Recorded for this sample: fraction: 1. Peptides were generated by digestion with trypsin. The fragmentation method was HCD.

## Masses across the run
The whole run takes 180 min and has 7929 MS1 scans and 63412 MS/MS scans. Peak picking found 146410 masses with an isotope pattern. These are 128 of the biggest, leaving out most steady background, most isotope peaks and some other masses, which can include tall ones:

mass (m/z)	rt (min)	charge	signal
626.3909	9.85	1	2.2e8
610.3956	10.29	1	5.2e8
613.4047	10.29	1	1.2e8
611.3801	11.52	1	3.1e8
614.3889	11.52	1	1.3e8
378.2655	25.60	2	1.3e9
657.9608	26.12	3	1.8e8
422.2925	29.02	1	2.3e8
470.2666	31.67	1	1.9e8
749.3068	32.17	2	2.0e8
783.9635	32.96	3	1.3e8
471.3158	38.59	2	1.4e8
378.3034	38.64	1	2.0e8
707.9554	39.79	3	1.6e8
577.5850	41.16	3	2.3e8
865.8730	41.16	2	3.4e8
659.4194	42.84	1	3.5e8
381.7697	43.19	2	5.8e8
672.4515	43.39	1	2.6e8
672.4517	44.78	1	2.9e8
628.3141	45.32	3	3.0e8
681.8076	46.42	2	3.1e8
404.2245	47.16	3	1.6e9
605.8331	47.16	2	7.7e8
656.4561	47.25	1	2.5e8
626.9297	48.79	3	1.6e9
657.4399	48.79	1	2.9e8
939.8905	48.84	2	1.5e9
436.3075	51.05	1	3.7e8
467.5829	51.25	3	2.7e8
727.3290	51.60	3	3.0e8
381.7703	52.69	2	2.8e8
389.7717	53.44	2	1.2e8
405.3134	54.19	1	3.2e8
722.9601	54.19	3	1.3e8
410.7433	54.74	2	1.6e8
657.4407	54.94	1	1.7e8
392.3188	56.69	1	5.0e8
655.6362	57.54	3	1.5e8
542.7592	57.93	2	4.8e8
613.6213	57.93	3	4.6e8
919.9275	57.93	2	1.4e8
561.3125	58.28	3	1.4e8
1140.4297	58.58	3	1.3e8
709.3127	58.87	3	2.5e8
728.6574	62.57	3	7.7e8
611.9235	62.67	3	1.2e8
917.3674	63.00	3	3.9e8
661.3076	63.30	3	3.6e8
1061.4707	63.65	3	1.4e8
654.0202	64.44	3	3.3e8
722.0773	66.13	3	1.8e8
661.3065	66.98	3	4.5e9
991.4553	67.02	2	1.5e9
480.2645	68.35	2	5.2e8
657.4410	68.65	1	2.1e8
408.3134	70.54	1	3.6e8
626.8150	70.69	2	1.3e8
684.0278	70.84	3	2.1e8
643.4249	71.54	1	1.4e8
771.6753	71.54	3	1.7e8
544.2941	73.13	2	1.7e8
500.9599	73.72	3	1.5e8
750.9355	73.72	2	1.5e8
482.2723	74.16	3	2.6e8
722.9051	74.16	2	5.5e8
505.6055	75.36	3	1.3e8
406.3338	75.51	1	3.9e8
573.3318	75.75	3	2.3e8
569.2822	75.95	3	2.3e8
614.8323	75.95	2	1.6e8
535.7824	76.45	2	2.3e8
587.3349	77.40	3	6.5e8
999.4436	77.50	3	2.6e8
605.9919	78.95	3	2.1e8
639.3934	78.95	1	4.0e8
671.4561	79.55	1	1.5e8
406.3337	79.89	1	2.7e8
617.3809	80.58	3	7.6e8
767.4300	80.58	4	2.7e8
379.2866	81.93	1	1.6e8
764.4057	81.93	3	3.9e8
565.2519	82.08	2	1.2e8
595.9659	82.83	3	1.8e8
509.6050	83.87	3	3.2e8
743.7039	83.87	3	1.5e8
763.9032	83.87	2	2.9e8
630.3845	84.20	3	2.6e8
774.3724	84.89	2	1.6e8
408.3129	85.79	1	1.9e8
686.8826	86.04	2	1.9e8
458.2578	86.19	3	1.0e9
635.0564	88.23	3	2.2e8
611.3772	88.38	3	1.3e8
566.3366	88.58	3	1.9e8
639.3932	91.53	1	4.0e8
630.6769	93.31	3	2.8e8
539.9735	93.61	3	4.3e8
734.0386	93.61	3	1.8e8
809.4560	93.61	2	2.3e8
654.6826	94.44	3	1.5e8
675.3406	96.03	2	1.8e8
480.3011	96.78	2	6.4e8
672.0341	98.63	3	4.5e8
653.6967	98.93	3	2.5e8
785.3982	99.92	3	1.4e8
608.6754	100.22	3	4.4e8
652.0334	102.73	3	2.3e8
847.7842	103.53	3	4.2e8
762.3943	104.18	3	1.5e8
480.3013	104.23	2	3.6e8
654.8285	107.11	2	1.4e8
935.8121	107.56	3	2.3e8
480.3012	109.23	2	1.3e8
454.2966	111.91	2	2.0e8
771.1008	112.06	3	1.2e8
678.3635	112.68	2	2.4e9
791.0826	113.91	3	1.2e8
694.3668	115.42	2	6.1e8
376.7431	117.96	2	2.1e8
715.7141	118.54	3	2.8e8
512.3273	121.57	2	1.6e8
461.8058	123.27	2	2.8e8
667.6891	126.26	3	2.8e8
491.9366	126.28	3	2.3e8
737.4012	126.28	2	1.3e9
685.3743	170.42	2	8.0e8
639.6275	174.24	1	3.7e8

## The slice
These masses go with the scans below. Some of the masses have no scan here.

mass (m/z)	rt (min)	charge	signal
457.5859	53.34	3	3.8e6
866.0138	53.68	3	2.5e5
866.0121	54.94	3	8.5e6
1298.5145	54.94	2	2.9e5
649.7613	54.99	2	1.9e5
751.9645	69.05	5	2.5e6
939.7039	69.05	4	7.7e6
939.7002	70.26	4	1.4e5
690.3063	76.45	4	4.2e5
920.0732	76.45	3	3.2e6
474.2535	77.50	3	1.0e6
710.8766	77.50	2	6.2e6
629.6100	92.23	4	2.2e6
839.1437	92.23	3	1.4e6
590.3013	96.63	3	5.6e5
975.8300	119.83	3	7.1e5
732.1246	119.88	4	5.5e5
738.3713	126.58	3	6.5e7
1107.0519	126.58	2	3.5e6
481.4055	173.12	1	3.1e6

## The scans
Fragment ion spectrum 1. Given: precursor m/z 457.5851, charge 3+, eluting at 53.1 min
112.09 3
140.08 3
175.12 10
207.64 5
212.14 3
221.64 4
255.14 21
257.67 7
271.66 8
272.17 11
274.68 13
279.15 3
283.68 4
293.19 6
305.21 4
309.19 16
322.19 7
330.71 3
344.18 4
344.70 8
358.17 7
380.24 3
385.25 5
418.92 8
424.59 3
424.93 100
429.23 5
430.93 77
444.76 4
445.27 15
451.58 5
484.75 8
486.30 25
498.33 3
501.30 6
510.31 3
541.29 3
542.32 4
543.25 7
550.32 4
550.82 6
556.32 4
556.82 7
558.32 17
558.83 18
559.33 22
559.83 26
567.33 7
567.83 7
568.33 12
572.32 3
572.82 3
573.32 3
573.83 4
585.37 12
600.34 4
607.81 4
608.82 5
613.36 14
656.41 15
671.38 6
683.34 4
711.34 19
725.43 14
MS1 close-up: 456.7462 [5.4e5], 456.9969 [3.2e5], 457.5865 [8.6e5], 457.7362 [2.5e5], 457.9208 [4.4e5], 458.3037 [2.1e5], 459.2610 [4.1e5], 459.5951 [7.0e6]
Candidate: (tmtpro)-SRS(ph)AVTLPR
Estimated confidence: 0.95
Peak labels: y1+ 175.12, y2+ 272.17, y3+ 385.25, y4+ 486.30, y5+ 585.37, y5++ 293.19, y6+ 656.41, b2++ 274.68, b3++ 358.17, y2-NH3+ 255.14, y7-H3PO4+ 725.43, b3-H3PO4++ 309.19, b4-H3PO4++ 344.70, b6-H3PO4++ 444.76, b6-H2O++ 484.75, b7-H3PO4++ 501.30, b7-H2O++ 541.29, precursor-H3PO4+++ 424.93, precursor-H2O+++ 451.58, immonium R-NH3 112.09, whole tag 305.21

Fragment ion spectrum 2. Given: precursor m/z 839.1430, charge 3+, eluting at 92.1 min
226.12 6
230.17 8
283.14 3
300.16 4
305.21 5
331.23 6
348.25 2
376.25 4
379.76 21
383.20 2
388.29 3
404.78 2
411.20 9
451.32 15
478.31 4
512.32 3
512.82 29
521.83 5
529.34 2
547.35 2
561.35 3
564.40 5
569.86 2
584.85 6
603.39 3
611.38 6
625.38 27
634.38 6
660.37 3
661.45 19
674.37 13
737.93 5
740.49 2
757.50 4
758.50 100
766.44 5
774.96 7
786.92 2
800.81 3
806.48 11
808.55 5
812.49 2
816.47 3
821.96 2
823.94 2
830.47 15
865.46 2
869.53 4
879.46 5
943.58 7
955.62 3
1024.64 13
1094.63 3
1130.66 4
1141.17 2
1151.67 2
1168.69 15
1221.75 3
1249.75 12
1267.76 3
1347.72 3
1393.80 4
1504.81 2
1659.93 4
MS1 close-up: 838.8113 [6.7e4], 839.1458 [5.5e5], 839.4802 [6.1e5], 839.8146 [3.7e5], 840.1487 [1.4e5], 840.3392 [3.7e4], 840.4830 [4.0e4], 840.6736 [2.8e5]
Candidate: (tmtpro)-AK(tmtpro)FS(ph)PQPQGQPPLK(tmtpro)
Estimated confidence: 0.99
Peak labels: y1+ 451.32, y2+ 564.40, y3+ 661.45, y3++ 331.23, y4+ 758.50, y4++ 379.76, y6+ 943.58, y8+ 1168.69, y8++ 584.85, y10+ 1393.80, b1+ 376.25, b2+ 808.55, b2++ 404.78, b3+ 955.62, b3++ 478.31, b6+ 1347.72, b6++ 674.37, b8++ 786.92, b10++ 879.46, y4-H2O+ 740.49, y5-NH3+ 869.53, y8-NH3+ 1151.67, b4-H3PO4+ 1024.64, b4-H3PO4++ 512.82, b5-H3PO4++ 561.35, b6-H3PO4+ 1249.75, b6-H3PO4++ 625.38, b8-H3PO4++ 737.93, b9-H3PO4++ 766.44, b10-H3PO4+ 1659.93, b10-H3PO4++ 830.47, a1+ 348.25, precursor-H3PO4+++ 806.48, internal PQ 226.12, internal PQG 283.14, internal QPQG 411.20, whole tag 305.21

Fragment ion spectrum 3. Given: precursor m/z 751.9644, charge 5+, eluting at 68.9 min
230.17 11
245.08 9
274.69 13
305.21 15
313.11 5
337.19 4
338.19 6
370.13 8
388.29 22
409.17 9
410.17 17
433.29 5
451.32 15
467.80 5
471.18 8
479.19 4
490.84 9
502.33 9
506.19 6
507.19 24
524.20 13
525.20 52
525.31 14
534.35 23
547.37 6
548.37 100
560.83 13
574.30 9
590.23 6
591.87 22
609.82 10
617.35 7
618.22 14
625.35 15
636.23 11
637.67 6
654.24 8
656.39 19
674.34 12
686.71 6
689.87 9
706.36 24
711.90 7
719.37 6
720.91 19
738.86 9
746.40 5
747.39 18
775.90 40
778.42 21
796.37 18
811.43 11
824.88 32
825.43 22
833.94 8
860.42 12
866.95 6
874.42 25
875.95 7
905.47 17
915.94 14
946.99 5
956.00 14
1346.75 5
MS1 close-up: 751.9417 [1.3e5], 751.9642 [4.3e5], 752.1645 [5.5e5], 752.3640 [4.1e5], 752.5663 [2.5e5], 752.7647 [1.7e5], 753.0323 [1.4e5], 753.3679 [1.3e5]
Candidate: (tmtpro)-QK(tmtpro)S(ph)DAEEDGVTGS(ph)QDEEDSK(tmtpro)PK(tmtpro)
Estimated confidence: 0.85
Close rivals: other (prob. 0.15)
Peak labels: y1+ 451.32, y2+ 548.37, y2++ 274.69, y3++ 490.84, y4++ 534.35, y5++ 591.87, y6++ 656.39, y7++ 720.91, y8++ 778.42, b2++ 433.29, b4++ 574.30, b5++ 609.82, b6++ 674.34, b7++ 738.86, b8++ 796.37, b9++ 824.88, b10++ 874.42, y7-H2O++ 711.90, y9-NH3++ 833.94, y11-H3PO4++ 905.47, y12-H3PO4++ 956.00, b3-H3PO4++ 467.80, b4-H3PO4++ 525.31, b5-H3PO4++ 560.83, b6-H3PO4++ 625.35, b7-H3PO4++ 689.87, b8-H3PO4++ 747.39, b9-H3PO4++ 775.90, b10-H3PO4++ 825.43, b11-H3PO4++ 875.95, b11-H2O++ 915.94, internal ED 245.08, whole tag 305.21

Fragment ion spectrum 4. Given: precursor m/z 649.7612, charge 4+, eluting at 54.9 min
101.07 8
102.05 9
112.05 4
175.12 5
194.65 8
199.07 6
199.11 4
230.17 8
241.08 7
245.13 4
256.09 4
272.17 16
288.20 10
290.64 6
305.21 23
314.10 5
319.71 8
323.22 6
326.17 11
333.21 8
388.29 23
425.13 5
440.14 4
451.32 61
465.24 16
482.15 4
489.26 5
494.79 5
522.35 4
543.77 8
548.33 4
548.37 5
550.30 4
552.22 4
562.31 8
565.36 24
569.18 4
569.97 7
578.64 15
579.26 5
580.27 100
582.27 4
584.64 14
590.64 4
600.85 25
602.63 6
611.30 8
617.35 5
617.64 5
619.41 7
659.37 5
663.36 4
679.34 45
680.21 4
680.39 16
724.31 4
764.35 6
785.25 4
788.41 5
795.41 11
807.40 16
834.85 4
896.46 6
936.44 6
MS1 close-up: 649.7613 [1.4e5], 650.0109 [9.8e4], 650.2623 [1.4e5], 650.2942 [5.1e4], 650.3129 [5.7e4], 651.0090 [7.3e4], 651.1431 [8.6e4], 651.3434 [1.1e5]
Candidate: (tmtpro)-C(cam)DVQEDS(ph)EGS(ph)ETDDNK(tmtpro)
Estimated confidence: 0.90
Peak labels: y1+ 451.32, y2+ 565.36, y3+ 680.39, y4+ 795.41, y5+ 896.46, b1+ 465.24, b2+ 580.27, b3+ 679.34, b4+ 807.40, b5+ 936.44, y2-NH3+ 548.33, y3-NH3+ 663.36, immonium Q 101.07, immonium E 102.05, whole tag 305.21

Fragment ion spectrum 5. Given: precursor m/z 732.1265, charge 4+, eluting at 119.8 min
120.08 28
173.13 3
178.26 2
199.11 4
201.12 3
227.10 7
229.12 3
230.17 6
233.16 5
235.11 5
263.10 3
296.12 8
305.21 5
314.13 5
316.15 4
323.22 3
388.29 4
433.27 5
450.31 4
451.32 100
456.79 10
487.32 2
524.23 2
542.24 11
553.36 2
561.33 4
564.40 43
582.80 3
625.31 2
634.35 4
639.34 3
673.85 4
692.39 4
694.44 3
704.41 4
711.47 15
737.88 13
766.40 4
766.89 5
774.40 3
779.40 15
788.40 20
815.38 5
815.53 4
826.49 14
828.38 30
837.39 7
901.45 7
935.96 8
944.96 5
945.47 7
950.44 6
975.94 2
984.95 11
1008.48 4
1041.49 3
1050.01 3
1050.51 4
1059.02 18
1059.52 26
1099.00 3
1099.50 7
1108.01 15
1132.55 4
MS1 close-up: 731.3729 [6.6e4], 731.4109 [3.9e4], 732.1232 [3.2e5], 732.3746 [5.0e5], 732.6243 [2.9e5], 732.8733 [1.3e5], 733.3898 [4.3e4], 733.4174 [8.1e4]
Candidate: (tmtpro)-QQSTGSDRLS(ph)QTPESLDFLK(tmtpro)
Estimated confidence: 0.95
Peak labels: y1+ 451.32, y2+ 564.40, y3+ 711.47, y4+ 826.49, b1+ 433.27, b2+ 561.33, b7+ 1008.48, b8++ 582.80, b9++ 639.34, b12++ 837.39, b14++ 950.44, b17++ 1108.01, y3-NH3+ 694.44, b10-H3PO4++ 673.85, b11-H3PO4++ 737.88, b12-H3PO4++ 788.40, b12-H2O++ 828.38, b14-H3PO4++ 901.45, b15-H3PO4++ 944.96, b15-H2O++ 984.95, b16-H2O++ 1041.49, b17-H3PO4++ 1059.02, b17-H2O++ 1099.00, b17-NH3++ 1099.50, b18-H3PO4++ 1132.55, internal SL-CO 173.13, internal TP 199.11, internal SL 201.12, internal PE 227.10, internal LD 229.12, internal DF-CO 235.11, internal DF 263.10, internal PES-H2O 296.12, internal PES 314.13, internal SLD 316.15, internal PESLD 542.24, immonium F 120.08, whole tag 305.21, b15-H3PO4++ isotope 945.47, b17-H3PO4++ isotope 1059.52

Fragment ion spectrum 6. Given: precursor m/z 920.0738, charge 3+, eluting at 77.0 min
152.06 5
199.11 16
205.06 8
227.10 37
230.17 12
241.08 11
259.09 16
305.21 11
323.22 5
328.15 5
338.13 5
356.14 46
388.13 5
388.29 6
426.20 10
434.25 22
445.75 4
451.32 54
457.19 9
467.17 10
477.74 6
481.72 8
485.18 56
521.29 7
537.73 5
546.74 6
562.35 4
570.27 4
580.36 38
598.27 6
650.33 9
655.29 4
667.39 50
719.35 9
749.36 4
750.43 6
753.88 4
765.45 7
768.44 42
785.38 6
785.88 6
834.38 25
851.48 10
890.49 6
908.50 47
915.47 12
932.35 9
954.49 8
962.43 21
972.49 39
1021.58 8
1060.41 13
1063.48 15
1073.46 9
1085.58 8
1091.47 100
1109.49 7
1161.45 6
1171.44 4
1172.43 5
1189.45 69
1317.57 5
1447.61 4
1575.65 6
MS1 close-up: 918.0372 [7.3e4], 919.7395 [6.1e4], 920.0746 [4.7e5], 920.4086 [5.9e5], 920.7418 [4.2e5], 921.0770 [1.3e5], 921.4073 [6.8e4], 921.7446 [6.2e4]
Candidate: (tmtpro)-ESES(ph)DQEPEEEIGM(ox)TSEK(tmtpro)
Estimated confidence: 0.98
Peak labels: y1+ 451.32, y2+ 580.36, y3+ 667.39, y4+ 768.44, y5+ 915.47, y6+ 972.49, y7+ 1085.58, y11++ 785.38, b1+ 434.25, b2+ 521.29, b3+ 650.33, b5+ 932.35, b6+ 1060.41, b7+ 1189.45, y2-H2O+ 562.35, y4-H2O+ 750.43, y5-CH4SO+ 851.48, y6-CH4SO+ 908.50, y6-H2O+ 954.49, y6-H2O++ 477.74, y7-CH4SO+ 1021.58, b4-H3PO4+ 719.35, b5-H3PO4+ 834.38, b6-H3PO4+ 962.43, b7-H3PO4+ 1091.47, b7-H2O+ 1171.44, b7-NH3+ 1172.43, b9-H3PO4+ 1317.57, b11-H3PO4+ 1575.65, a7+ 1161.45, internal EP-CO 199.11, internal GM(ox) 205.06, internal EP 227.10, internal EE-H2O 241.08, internal EE 259.09, internal EPE-H2O 338.13, internal EPE 356.14, internal EEE 388.13, internal EPEE 485.18, internal PEEEI 598.27, internal PEEEIG 655.29, whole tag 305.21, y11++ isotope 785.88

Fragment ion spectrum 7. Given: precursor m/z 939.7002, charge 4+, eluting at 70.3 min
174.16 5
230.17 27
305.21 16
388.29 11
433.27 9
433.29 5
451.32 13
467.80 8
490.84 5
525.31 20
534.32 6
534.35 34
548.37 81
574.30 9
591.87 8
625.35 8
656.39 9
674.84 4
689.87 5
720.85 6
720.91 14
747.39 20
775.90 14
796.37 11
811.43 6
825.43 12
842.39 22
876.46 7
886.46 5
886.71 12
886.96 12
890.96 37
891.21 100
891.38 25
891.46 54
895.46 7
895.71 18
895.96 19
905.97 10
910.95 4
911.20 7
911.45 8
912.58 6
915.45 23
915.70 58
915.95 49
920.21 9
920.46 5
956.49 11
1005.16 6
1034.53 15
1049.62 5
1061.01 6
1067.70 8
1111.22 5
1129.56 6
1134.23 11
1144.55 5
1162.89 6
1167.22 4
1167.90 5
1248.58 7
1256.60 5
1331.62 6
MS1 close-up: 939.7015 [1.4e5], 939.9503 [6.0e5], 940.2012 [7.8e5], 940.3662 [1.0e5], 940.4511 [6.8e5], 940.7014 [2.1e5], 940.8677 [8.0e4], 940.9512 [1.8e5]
Same neutral mass as scan 3, at another charge. The peaks in common include scan 3's b8++, y1+, y2+, y3++, y4++, y5++, y6++ and y7++.
Candidate: (tmtpro)-QK(tmtpro)S(ph)DAEEDGVTGS(ph)QDEEDSK(tmtpro)PK(tmtpro)
Estimated confidence: 0.65
Close rivals: (tmtpro)-QK(tmtpro)S(ph)DAEEDGVT(ph)GSQDEEDSK(tmtpro)PK(tmtpro) (prob. 0.30)
The fragments leave the site open.
Peak labels for the leading candidate: y1+ 451.32, y2+ 548.37, y3++ 490.84, y4+ 1067.70, y4++ 534.35, y5++ 591.87, y6++ 656.39, y7++ 720.91, b1+ 433.27, b2++ 433.29, b4++ 574.30, b8++ 796.37, b3-H3PO4++ 467.80, b4-H3PO4+ 1049.62, b4-H3PO4++ 525.31, b6-H3PO4++ 625.35, b7-H3PO4++ 689.87, b8-H3PO4++ 747.39, b9-H3PO4++ 775.90, b10-H3PO4++ 825.43, whole tag 305.21

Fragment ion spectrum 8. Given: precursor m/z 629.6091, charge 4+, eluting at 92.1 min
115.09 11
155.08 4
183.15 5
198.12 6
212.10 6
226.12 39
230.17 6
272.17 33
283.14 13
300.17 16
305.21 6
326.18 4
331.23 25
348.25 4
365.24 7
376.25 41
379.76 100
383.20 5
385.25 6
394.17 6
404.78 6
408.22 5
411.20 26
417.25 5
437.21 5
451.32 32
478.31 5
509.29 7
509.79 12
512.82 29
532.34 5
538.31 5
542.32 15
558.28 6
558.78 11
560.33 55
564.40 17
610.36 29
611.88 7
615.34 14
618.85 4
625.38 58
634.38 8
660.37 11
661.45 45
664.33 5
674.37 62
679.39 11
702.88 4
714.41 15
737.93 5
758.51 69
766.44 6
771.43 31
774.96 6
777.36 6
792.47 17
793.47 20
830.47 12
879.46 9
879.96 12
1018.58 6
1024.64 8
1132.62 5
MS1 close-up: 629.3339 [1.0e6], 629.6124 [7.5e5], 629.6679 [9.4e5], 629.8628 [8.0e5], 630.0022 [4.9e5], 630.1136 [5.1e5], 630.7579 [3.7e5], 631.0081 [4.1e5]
The same neutral mass as scan 2, in a different charge state and at about the same time. Shared peaks include scan 2's b6++, b10++, y1+, y2+, y3+, y3++, y4+ and y4++.
Candidate: (tmtpro)-AK(tmtpro)FS(ph)PQPQGQPPLK(tmtpro)
Estimated confidence: 0.99
Peak labels: y1+ 451.32, y2+ 564.40, y3+ 661.45, y3++ 331.23, y4+ 758.51, y4++ 379.76, b1+ 376.25, b2++ 404.78, b3++ 478.31, b6++ 674.37, b10++ 879.46, b4-H3PO4+ 1024.64, b4-H3PO4++ 512.82, b6-H3PO4++ 625.38, b8-H3PO4++ 737.93, b9-H3PO4++ 766.44, b10-H3PO4++ 830.47, a1+ 348.25, internal PQ-CO 198.12, internal PQ 226.12, internal PQG 283.14, internal QPQG 411.20, whole tag 305.21, b10++ isotope 879.96

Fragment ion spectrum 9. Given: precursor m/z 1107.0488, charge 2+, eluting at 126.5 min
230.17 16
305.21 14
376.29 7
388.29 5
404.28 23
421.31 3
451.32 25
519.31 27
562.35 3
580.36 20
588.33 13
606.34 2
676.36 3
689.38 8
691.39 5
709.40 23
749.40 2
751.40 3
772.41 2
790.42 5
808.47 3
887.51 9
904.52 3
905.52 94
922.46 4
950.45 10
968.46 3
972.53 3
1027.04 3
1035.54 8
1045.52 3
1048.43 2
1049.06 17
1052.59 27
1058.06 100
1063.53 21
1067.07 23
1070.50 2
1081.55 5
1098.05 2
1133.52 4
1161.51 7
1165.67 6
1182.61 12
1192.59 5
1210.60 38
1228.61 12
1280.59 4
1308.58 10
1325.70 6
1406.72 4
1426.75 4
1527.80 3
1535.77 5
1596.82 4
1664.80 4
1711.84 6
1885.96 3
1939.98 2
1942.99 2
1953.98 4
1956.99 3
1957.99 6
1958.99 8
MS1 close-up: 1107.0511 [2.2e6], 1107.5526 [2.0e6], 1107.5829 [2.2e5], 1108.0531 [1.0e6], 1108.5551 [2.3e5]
Candidate: (tmtpro)-VDS(ph)TTC(cam)LFPVEEK(tmtpro)
Estimated confidence: 0.75
Close rivals: (tmtpro)-VDST(ph)TC(cam)LFPVEEK(tmtpro) (prob. 0.20)
The fragments leave the site open.
Peak labels for the leading candidate: y1+ 451.32, y2+ 580.36, y3+ 709.40, y4+ 808.47, y5+ 905.52, y6+ 1052.59, y7+ 1165.67, y8+ 1325.70, y9+ 1426.75, y10+ 1527.80, b1+ 404.28, b2+ 519.31, b6+ 1048.43, b7+ 1161.51, b8+ 1308.58, y2-H2O+ 562.35, y3-H2O+ 691.39, y5-H2O+ 887.51, y11-H3PO4+ 1596.82, y12-H3PO4+ 1711.84, b3-H3PO4+ 588.33, b4-H3PO4+ 689.38, b5-H3PO4+ 790.42, b6-H3PO4+ 950.45, b7-H3PO4+ 1063.53, b8-H3PO4+ 1210.60, b10-H3PO4+ 1406.72, b11-H3PO4+ 1535.77, b12-H3PO4+ 1664.80, a1+ 376.29, a7+ 1133.52, a8+ 1280.59, precursor-H3PO4++ 1058.06, precursor-H2O++ 1098.05, whole tag 305.21

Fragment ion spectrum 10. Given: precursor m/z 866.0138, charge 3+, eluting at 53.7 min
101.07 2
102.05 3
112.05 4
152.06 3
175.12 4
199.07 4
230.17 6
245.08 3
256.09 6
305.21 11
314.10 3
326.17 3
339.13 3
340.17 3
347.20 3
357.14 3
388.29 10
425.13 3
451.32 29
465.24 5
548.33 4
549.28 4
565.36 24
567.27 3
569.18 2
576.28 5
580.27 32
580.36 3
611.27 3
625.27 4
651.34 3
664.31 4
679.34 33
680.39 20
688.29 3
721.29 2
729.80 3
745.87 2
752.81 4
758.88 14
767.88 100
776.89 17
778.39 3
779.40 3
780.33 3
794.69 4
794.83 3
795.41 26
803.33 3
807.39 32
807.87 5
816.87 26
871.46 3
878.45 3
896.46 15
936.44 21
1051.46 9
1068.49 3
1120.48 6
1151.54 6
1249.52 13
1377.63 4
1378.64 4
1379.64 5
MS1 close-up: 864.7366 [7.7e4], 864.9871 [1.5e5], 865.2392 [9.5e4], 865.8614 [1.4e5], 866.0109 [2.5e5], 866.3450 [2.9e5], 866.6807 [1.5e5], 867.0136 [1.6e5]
The same neutral mass as scan 4, at another charge. The peaks in common include scan 4's b3+, b4+, b5+, y1+, y2+, y3+, y4+ and y5+.
Candidate: (tmtpro)-C(cam)DVQEDS(ph)EGS(ph)ETDDNK(tmtpro)
Estimated confidence: 0.98
Peak labels: y1+ 451.32, y2+ 565.36, y3+ 680.39, y4+ 795.41, y5+ 896.46, y8+ 1249.52, y8++ 625.27, b1+ 465.24, b2+ 580.27, b3+ 679.34, b4+ 807.39, b5+ 936.44, b6+ 1051.46, y2-NH3+ 548.33, y4-NH3+ 778.39, y5-H2O+ 878.45, y8-H3PO4+ 1151.54, y8-H3PO4++ 576.28, b7-H3PO4+ 1120.48, a3+ 651.34, a4+ 779.40, internal ED 245.08, immonium Q 101.07, immonium E 102.05, whole tag 305.21

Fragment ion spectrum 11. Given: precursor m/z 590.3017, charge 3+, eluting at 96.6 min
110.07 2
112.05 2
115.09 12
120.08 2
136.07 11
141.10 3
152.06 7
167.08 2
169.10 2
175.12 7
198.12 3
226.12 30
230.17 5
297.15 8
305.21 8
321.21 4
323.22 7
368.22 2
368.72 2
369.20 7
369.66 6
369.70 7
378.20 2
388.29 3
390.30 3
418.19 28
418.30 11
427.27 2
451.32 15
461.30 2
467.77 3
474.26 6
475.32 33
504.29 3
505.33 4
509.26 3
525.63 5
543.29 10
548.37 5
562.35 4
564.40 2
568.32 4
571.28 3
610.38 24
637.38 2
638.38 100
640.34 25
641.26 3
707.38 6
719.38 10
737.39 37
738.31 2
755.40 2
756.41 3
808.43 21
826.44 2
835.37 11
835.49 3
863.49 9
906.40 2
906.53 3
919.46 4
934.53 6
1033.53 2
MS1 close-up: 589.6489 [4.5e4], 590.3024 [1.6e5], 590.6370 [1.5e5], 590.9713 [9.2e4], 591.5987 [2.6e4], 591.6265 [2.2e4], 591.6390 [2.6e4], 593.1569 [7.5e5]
Candidate: (tmtpro)-LGYPQAPPS(ph)GLER
Estimated confidence: 0.98
Peak labels: y1+ 175.12, y4+ 474.26, y5+ 641.26, y6+ 738.31, y6++ 369.66, y7+ 835.37, y7++ 418.19, y8+ 906.40, b1+ 418.30, b2+ 475.32, b3+ 638.38, b5+ 863.49, b6+ 934.53, y5-H3PO4+ 543.29, y6-H3PO4+ 640.34, y7-H3PO4+ 737.39, y7-H3PO4++ 369.20, y8-H3PO4+ 808.43, y10-H3PO4+ 1033.53, a1+ 390.30, a3+ 610.38, a5+ 835.49, a6+ 906.53, internal AP-CO 141.10, internal AP 169.10, internal PQ-CO 198.12, internal PQ 226.12, internal PQA 297.15, immonium Y 136.07, whole tag 305.21

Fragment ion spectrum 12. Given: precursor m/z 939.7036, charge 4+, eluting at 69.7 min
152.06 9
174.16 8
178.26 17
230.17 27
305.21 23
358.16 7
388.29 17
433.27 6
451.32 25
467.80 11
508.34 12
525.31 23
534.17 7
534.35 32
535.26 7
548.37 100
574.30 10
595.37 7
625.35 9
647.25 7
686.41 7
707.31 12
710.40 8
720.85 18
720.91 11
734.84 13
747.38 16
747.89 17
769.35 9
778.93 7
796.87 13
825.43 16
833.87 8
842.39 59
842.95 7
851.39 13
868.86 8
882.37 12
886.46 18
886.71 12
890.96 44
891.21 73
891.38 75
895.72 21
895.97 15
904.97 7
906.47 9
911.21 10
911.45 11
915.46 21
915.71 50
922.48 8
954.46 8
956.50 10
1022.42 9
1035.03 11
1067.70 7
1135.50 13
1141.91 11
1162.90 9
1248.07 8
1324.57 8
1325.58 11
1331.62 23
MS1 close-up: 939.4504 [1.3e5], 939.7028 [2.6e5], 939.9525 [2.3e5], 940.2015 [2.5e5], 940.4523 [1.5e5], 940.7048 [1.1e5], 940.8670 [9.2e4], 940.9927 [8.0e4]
The same neutral mass as scan 3, in a different charge state. Shared peaks include scan 3's b4++, y1+, y2+, y4++ and y7++.
Candidate: (tmtpro)-QK(tmtpro)S(ph)DAEEDGVTGS(ph)QDEEDSK(tmtpro)PK(tmtpro)
Estimated confidence: 0.80
Close rivals: (tmtpro)-QK(tmtpro)S(ph)DAEEDGVT(ph)GSQDEEDSK(tmtpro)PK(tmtpro) (prob. 0.15)
The fragments leave the site open.
Peak labels for the leading candidate: y1+ 451.32, y2+ 548.37, y4+ 1067.70, y4++ 534.35, y7++ 720.91, y11++ 954.46, b1+ 433.27, b4++ 574.30, b3-H3PO4++ 467.80, b4-H3PO4++ 525.31, b6-H3PO4++ 625.35, b8-H3PO4++ 747.38, b10-H3PO4++ 825.43, whole tag 305.21, b8-H3PO4++ isotope 747.89

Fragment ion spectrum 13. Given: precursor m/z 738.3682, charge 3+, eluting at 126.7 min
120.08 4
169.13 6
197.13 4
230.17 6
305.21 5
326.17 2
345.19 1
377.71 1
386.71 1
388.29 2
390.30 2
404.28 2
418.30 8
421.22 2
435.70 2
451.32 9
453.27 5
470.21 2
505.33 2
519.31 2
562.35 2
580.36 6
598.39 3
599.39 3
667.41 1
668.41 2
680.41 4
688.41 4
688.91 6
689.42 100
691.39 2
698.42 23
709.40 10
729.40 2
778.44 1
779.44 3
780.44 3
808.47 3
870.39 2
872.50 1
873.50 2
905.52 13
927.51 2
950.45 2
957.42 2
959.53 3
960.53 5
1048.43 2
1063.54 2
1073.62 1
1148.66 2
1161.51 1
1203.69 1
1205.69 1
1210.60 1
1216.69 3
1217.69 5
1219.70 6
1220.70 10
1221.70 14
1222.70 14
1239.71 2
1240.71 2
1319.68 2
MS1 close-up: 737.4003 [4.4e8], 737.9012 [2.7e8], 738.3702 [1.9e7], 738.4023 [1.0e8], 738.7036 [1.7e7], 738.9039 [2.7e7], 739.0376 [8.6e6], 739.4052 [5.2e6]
Candidate: (tmtpro)-VDS(ph)TTC(cam)LFPVEEK(tmtpro)
Estimated confidence: 0.65
Close rivals: (tmtpro)-VDST(ph)TC(cam)LFPVEEK(tmtpro) (prob. 0.25); (tmtpro)-VDSTT(ph)C(cam)LFPVEEK(tmtpro) (prob. 0.05)
The fragments leave the site open.
Peak labels for the leading candidate: y1+ 451.32, y2+ 580.36, y3+ 709.40, y4+ 808.47, y5+ 905.52, y5++ 453.27, b1+ 404.28, b2+ 519.31, b6+ 1048.43, b7+ 1161.51, y2-H2O+ 562.35, y3-H2O+ 691.39, b5-H2O+ 870.39, b6-H3PO4+ 950.45, b7-H3PO4+ 1063.54, b8-H3PO4+ 1210.60, internal PVE 326.17, immonium F 120.08, whole tag 305.21

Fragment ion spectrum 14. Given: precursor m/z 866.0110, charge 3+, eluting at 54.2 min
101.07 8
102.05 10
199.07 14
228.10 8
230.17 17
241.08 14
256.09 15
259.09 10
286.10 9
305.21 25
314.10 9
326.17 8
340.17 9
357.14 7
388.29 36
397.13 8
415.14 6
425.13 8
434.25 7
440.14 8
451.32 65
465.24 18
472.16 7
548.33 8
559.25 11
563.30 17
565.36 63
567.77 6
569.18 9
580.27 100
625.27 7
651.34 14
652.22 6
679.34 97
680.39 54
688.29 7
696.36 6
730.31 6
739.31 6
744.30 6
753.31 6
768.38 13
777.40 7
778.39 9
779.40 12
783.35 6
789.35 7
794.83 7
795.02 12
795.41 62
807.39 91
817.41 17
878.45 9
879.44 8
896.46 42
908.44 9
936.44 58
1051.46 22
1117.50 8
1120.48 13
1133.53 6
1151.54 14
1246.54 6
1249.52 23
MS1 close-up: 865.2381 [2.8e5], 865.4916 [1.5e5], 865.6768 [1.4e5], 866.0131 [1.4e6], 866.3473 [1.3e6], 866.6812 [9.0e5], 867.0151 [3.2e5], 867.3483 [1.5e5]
Same neutral mass as scan 4, in a different charge state. Shared peaks include that scan's b3+, b4+, b5+, y1+, y2+, y3+, y4+ and y5+.
Candidate: (tmtpro)-C(cam)DVQEDS(ph)EGS(ph)ETDDNK(tmtpro)
Estimated confidence: 0.98
Peak labels: y1+ 451.32, y2+ 565.36, y3+ 680.39, y4+ 795.41, y5+ 896.46, y8+ 1249.52, y8++ 625.27, b1+ 465.24, b2+ 580.27, b3+ 679.34, b4+ 807.39, b5+ 936.44, b6+ 1051.46, y2-NH3+ 548.33, y4-H2O+ 777.40, y4-NH3+ 778.39, y5-H2O+ 878.45, y5-NH3+ 879.44, y8-H3PO4+ 1151.54, b7-H3PO4+ 1120.48, a3+ 651.34, a4+ 779.40, a5+ 908.44, immonium Q 101.07, immonium E 102.05, whole tag 305.21

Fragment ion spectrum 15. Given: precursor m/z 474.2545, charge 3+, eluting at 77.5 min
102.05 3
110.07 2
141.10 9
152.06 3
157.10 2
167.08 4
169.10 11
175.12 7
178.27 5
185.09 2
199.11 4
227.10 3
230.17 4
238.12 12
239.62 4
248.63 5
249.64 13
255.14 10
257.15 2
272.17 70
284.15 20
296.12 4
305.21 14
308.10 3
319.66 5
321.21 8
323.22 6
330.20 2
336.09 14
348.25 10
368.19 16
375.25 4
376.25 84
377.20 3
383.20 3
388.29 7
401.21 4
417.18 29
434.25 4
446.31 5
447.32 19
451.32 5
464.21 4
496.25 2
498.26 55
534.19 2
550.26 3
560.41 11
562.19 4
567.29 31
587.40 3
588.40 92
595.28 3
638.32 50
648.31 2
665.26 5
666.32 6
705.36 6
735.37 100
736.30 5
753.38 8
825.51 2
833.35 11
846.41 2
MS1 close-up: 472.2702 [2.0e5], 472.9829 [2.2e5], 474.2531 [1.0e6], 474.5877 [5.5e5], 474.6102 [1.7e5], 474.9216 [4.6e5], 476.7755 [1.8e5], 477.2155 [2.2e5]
Candidate: (tmtpro)-AVLPAS(ph)PEPR
Estimated confidence: 0.99
Peak labels: y1+ 175.12, y2+ 272.17, y3+ 401.21, y4+ 498.26, y4++ 249.64, y5+ 665.26, y6+ 736.30, y7+ 833.35, y7++ 417.18, b1+ 376.25, b3+ 588.40, y2-NH3+ 255.14, y3-H2O+ 383.20, y5-H3PO4+ 567.29, y5-H3PO4++ 284.15, y6-H3PO4+ 638.32, y6-H3PO4++ 319.66, y7-H3PO4+ 735.37, y7-H3PO4++ 368.19, b6-H3PO4+ 825.51, a1+ 348.25, a2+ 447.32, a3+ 560.41, internal PA-CO 141.10, internal PA 169.10, internal PE-CO 199.11, internal PE 227.10, internal PAS(ph) 336.09, internal PAS(ph)PE 562.19, immonium E 102.05, whole tag 305.21

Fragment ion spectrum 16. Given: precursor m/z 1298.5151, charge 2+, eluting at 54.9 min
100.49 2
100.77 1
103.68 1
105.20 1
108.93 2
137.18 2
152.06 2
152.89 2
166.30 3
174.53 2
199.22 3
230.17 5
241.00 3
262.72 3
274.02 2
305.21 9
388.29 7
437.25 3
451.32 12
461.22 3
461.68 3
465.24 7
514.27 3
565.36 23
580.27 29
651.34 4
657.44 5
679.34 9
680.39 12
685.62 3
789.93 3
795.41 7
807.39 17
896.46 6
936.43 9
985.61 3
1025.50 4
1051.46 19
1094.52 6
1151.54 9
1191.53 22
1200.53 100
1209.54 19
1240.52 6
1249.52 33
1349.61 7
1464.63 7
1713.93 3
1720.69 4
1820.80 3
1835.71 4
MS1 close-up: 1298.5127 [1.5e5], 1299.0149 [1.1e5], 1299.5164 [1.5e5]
The same neutral mass as scan 4, at another charge and at about the same time. The peaks in common include scan 4's b3+, b4+, b5+, y1+, y2+, y3+, y4+ and y5+.
Candidate: (tmtpro)-C(cam)DVQEDS(ph)EGS(ph)ETDDNK(tmtpro)
Estimated confidence: 0.98
Peak labels: y1+ 451.32, y2+ 565.36, y3+ 680.39, y4+ 795.41, y5+ 896.46, y6+ 1025.50, y8+ 1249.52, b1+ 465.24, b2+ 580.27, b3+ 679.34, b4+ 807.39, b5+ 936.43, b6+ 1051.46, y7-H3PO4+ 1094.52, y8-H3PO4+ 1151.54, a1+ 437.25, a3+ 651.34, whole tag 305.21

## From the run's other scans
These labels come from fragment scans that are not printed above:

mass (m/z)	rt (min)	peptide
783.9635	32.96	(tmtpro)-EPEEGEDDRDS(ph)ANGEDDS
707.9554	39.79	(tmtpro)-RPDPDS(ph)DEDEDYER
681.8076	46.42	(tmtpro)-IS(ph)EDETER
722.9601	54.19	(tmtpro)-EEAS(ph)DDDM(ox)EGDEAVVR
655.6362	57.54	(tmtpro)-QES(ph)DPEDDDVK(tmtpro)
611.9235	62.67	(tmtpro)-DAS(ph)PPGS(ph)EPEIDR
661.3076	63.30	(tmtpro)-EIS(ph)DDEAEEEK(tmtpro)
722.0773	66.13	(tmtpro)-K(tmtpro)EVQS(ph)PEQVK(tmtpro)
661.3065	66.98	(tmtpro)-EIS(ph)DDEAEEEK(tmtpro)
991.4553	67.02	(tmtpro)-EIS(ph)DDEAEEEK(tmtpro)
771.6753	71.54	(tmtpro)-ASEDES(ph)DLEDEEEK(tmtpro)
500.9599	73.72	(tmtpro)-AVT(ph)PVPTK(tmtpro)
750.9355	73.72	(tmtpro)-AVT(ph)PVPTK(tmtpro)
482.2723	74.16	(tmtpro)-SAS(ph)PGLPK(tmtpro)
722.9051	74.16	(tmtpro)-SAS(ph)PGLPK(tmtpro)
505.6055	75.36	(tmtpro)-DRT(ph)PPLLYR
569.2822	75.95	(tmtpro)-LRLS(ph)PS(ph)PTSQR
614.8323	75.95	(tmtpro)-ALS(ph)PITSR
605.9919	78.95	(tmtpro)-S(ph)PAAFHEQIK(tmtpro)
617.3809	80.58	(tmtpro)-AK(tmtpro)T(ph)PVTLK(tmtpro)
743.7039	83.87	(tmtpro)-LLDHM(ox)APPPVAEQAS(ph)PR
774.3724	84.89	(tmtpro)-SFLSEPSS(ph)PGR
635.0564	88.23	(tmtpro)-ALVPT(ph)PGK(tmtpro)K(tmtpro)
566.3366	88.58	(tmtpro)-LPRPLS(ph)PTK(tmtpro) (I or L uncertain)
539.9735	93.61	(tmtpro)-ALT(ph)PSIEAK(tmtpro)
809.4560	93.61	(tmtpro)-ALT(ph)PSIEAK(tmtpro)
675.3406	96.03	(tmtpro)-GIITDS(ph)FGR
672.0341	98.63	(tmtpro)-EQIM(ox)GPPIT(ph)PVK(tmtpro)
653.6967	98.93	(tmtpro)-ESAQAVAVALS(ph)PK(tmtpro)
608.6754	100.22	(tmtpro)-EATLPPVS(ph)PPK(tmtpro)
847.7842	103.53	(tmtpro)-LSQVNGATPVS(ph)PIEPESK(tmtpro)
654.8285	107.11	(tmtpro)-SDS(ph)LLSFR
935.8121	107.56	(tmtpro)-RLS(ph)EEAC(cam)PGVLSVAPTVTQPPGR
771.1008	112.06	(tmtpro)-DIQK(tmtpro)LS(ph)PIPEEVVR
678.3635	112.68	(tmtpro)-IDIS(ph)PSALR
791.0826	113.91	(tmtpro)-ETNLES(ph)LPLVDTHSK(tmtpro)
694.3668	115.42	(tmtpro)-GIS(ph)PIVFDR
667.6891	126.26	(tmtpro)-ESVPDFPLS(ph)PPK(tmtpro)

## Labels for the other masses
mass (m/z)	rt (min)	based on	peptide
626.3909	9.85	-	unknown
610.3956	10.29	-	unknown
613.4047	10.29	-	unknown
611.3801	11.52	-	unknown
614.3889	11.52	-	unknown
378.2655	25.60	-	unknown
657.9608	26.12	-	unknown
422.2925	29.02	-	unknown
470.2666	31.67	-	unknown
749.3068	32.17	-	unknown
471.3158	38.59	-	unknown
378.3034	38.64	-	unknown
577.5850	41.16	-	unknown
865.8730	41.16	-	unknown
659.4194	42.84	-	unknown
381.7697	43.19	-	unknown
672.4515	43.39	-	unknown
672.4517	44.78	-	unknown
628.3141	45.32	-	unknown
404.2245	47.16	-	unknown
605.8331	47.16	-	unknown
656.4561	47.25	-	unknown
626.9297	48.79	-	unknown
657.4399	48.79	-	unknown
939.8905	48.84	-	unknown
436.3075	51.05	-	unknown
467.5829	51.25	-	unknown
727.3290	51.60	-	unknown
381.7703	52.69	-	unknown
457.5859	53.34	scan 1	(tmtpro)-SRS(ph)AVTLPR
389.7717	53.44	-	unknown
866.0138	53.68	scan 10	(tmtpro)-C(cam)DVQEDS(ph)EGS(ph)ETDDNK(tmtpro)
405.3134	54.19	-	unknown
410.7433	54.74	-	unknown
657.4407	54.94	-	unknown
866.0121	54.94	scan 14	(tmtpro)-C(cam)DVQEDS(ph)EGS(ph)ETDDNK(tmtpro)
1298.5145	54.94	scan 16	(tmtpro)-C(cam)DVQEDS(ph)EGS(ph)ETDDNK(tmtpro)
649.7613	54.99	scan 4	(tmtpro)-C(cam)DVQEDS(ph)EGS(ph)ETDDNK(tmtpro)
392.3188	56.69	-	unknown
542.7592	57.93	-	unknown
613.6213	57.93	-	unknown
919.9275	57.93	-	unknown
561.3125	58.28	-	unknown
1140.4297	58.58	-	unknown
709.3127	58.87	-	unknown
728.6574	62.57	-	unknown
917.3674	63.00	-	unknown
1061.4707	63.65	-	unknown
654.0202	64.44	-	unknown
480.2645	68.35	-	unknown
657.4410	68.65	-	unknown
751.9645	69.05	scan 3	(tmtpro)-QK(tmtpro)S(ph)DAEEDGVTGS(ph)QDEEDSK(tmtpro)PK(tmtpro)
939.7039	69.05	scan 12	(tmtpro)-QK(tmtpro)S(ph)DAEEDGVTGS(ph)QDEEDSK(tmtpro)PK(tmtpro) (site uncertain)
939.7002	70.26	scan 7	(tmtpro)-QK(tmtpro)S(ph)DAEEDGVTGS(ph)QDEEDSK(tmtpro)PK(tmtpro) (site uncertain)
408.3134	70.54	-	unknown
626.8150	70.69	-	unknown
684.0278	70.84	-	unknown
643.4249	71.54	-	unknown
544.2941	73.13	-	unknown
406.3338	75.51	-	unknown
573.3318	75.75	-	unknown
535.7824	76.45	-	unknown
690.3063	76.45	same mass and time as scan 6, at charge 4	(tmtpro)-ESES(ph)DQEPEEEIGM(ox)TSEK(tmtpro)
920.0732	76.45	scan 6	(tmtpro)-ESES(ph)DQEPEEEIGM(ox)TSEK(tmtpro)
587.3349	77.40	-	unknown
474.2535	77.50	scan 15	(tmtpro)-AVLPAS(ph)PEPR
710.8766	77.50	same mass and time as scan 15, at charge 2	(tmtpro)-AVLPAS(ph)PEPR
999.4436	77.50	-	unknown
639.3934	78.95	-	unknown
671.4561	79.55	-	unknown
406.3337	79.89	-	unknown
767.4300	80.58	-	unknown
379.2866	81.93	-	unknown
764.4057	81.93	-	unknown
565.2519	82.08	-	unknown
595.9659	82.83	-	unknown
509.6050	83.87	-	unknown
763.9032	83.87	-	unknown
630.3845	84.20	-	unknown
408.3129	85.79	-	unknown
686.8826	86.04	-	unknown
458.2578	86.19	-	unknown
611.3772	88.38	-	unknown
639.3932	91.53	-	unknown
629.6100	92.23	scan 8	(tmtpro)-AK(tmtpro)FS(ph)PQPQGQPPLK(tmtpro)
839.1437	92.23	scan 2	(tmtpro)-AK(tmtpro)FS(ph)PQPQGQPPLK(tmtpro)
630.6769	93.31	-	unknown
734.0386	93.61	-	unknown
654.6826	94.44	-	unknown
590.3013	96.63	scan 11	(tmtpro)-LGYPQAPPS(ph)GLER
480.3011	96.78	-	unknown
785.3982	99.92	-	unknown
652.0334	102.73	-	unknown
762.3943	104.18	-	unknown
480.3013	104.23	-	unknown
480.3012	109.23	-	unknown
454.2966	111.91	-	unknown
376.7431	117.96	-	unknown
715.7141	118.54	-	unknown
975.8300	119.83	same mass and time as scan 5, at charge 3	(tmtpro)-QQSTGSDRLS(ph)QTPESLDFLK(tmtpro)
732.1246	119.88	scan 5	(tmtpro)-QQSTGSDRLS(ph)QTPESLDFLK(tmtpro)
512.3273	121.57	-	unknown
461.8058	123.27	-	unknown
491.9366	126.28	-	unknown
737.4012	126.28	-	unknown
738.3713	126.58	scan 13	(tmtpro)-VDS(ph)TTC(cam)LFPVEEK(tmtpro) (site uncertain)
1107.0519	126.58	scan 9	(tmtpro)-VDS(ph)TTC(cam)LFPVEEK(tmtpro) (site uncertain)
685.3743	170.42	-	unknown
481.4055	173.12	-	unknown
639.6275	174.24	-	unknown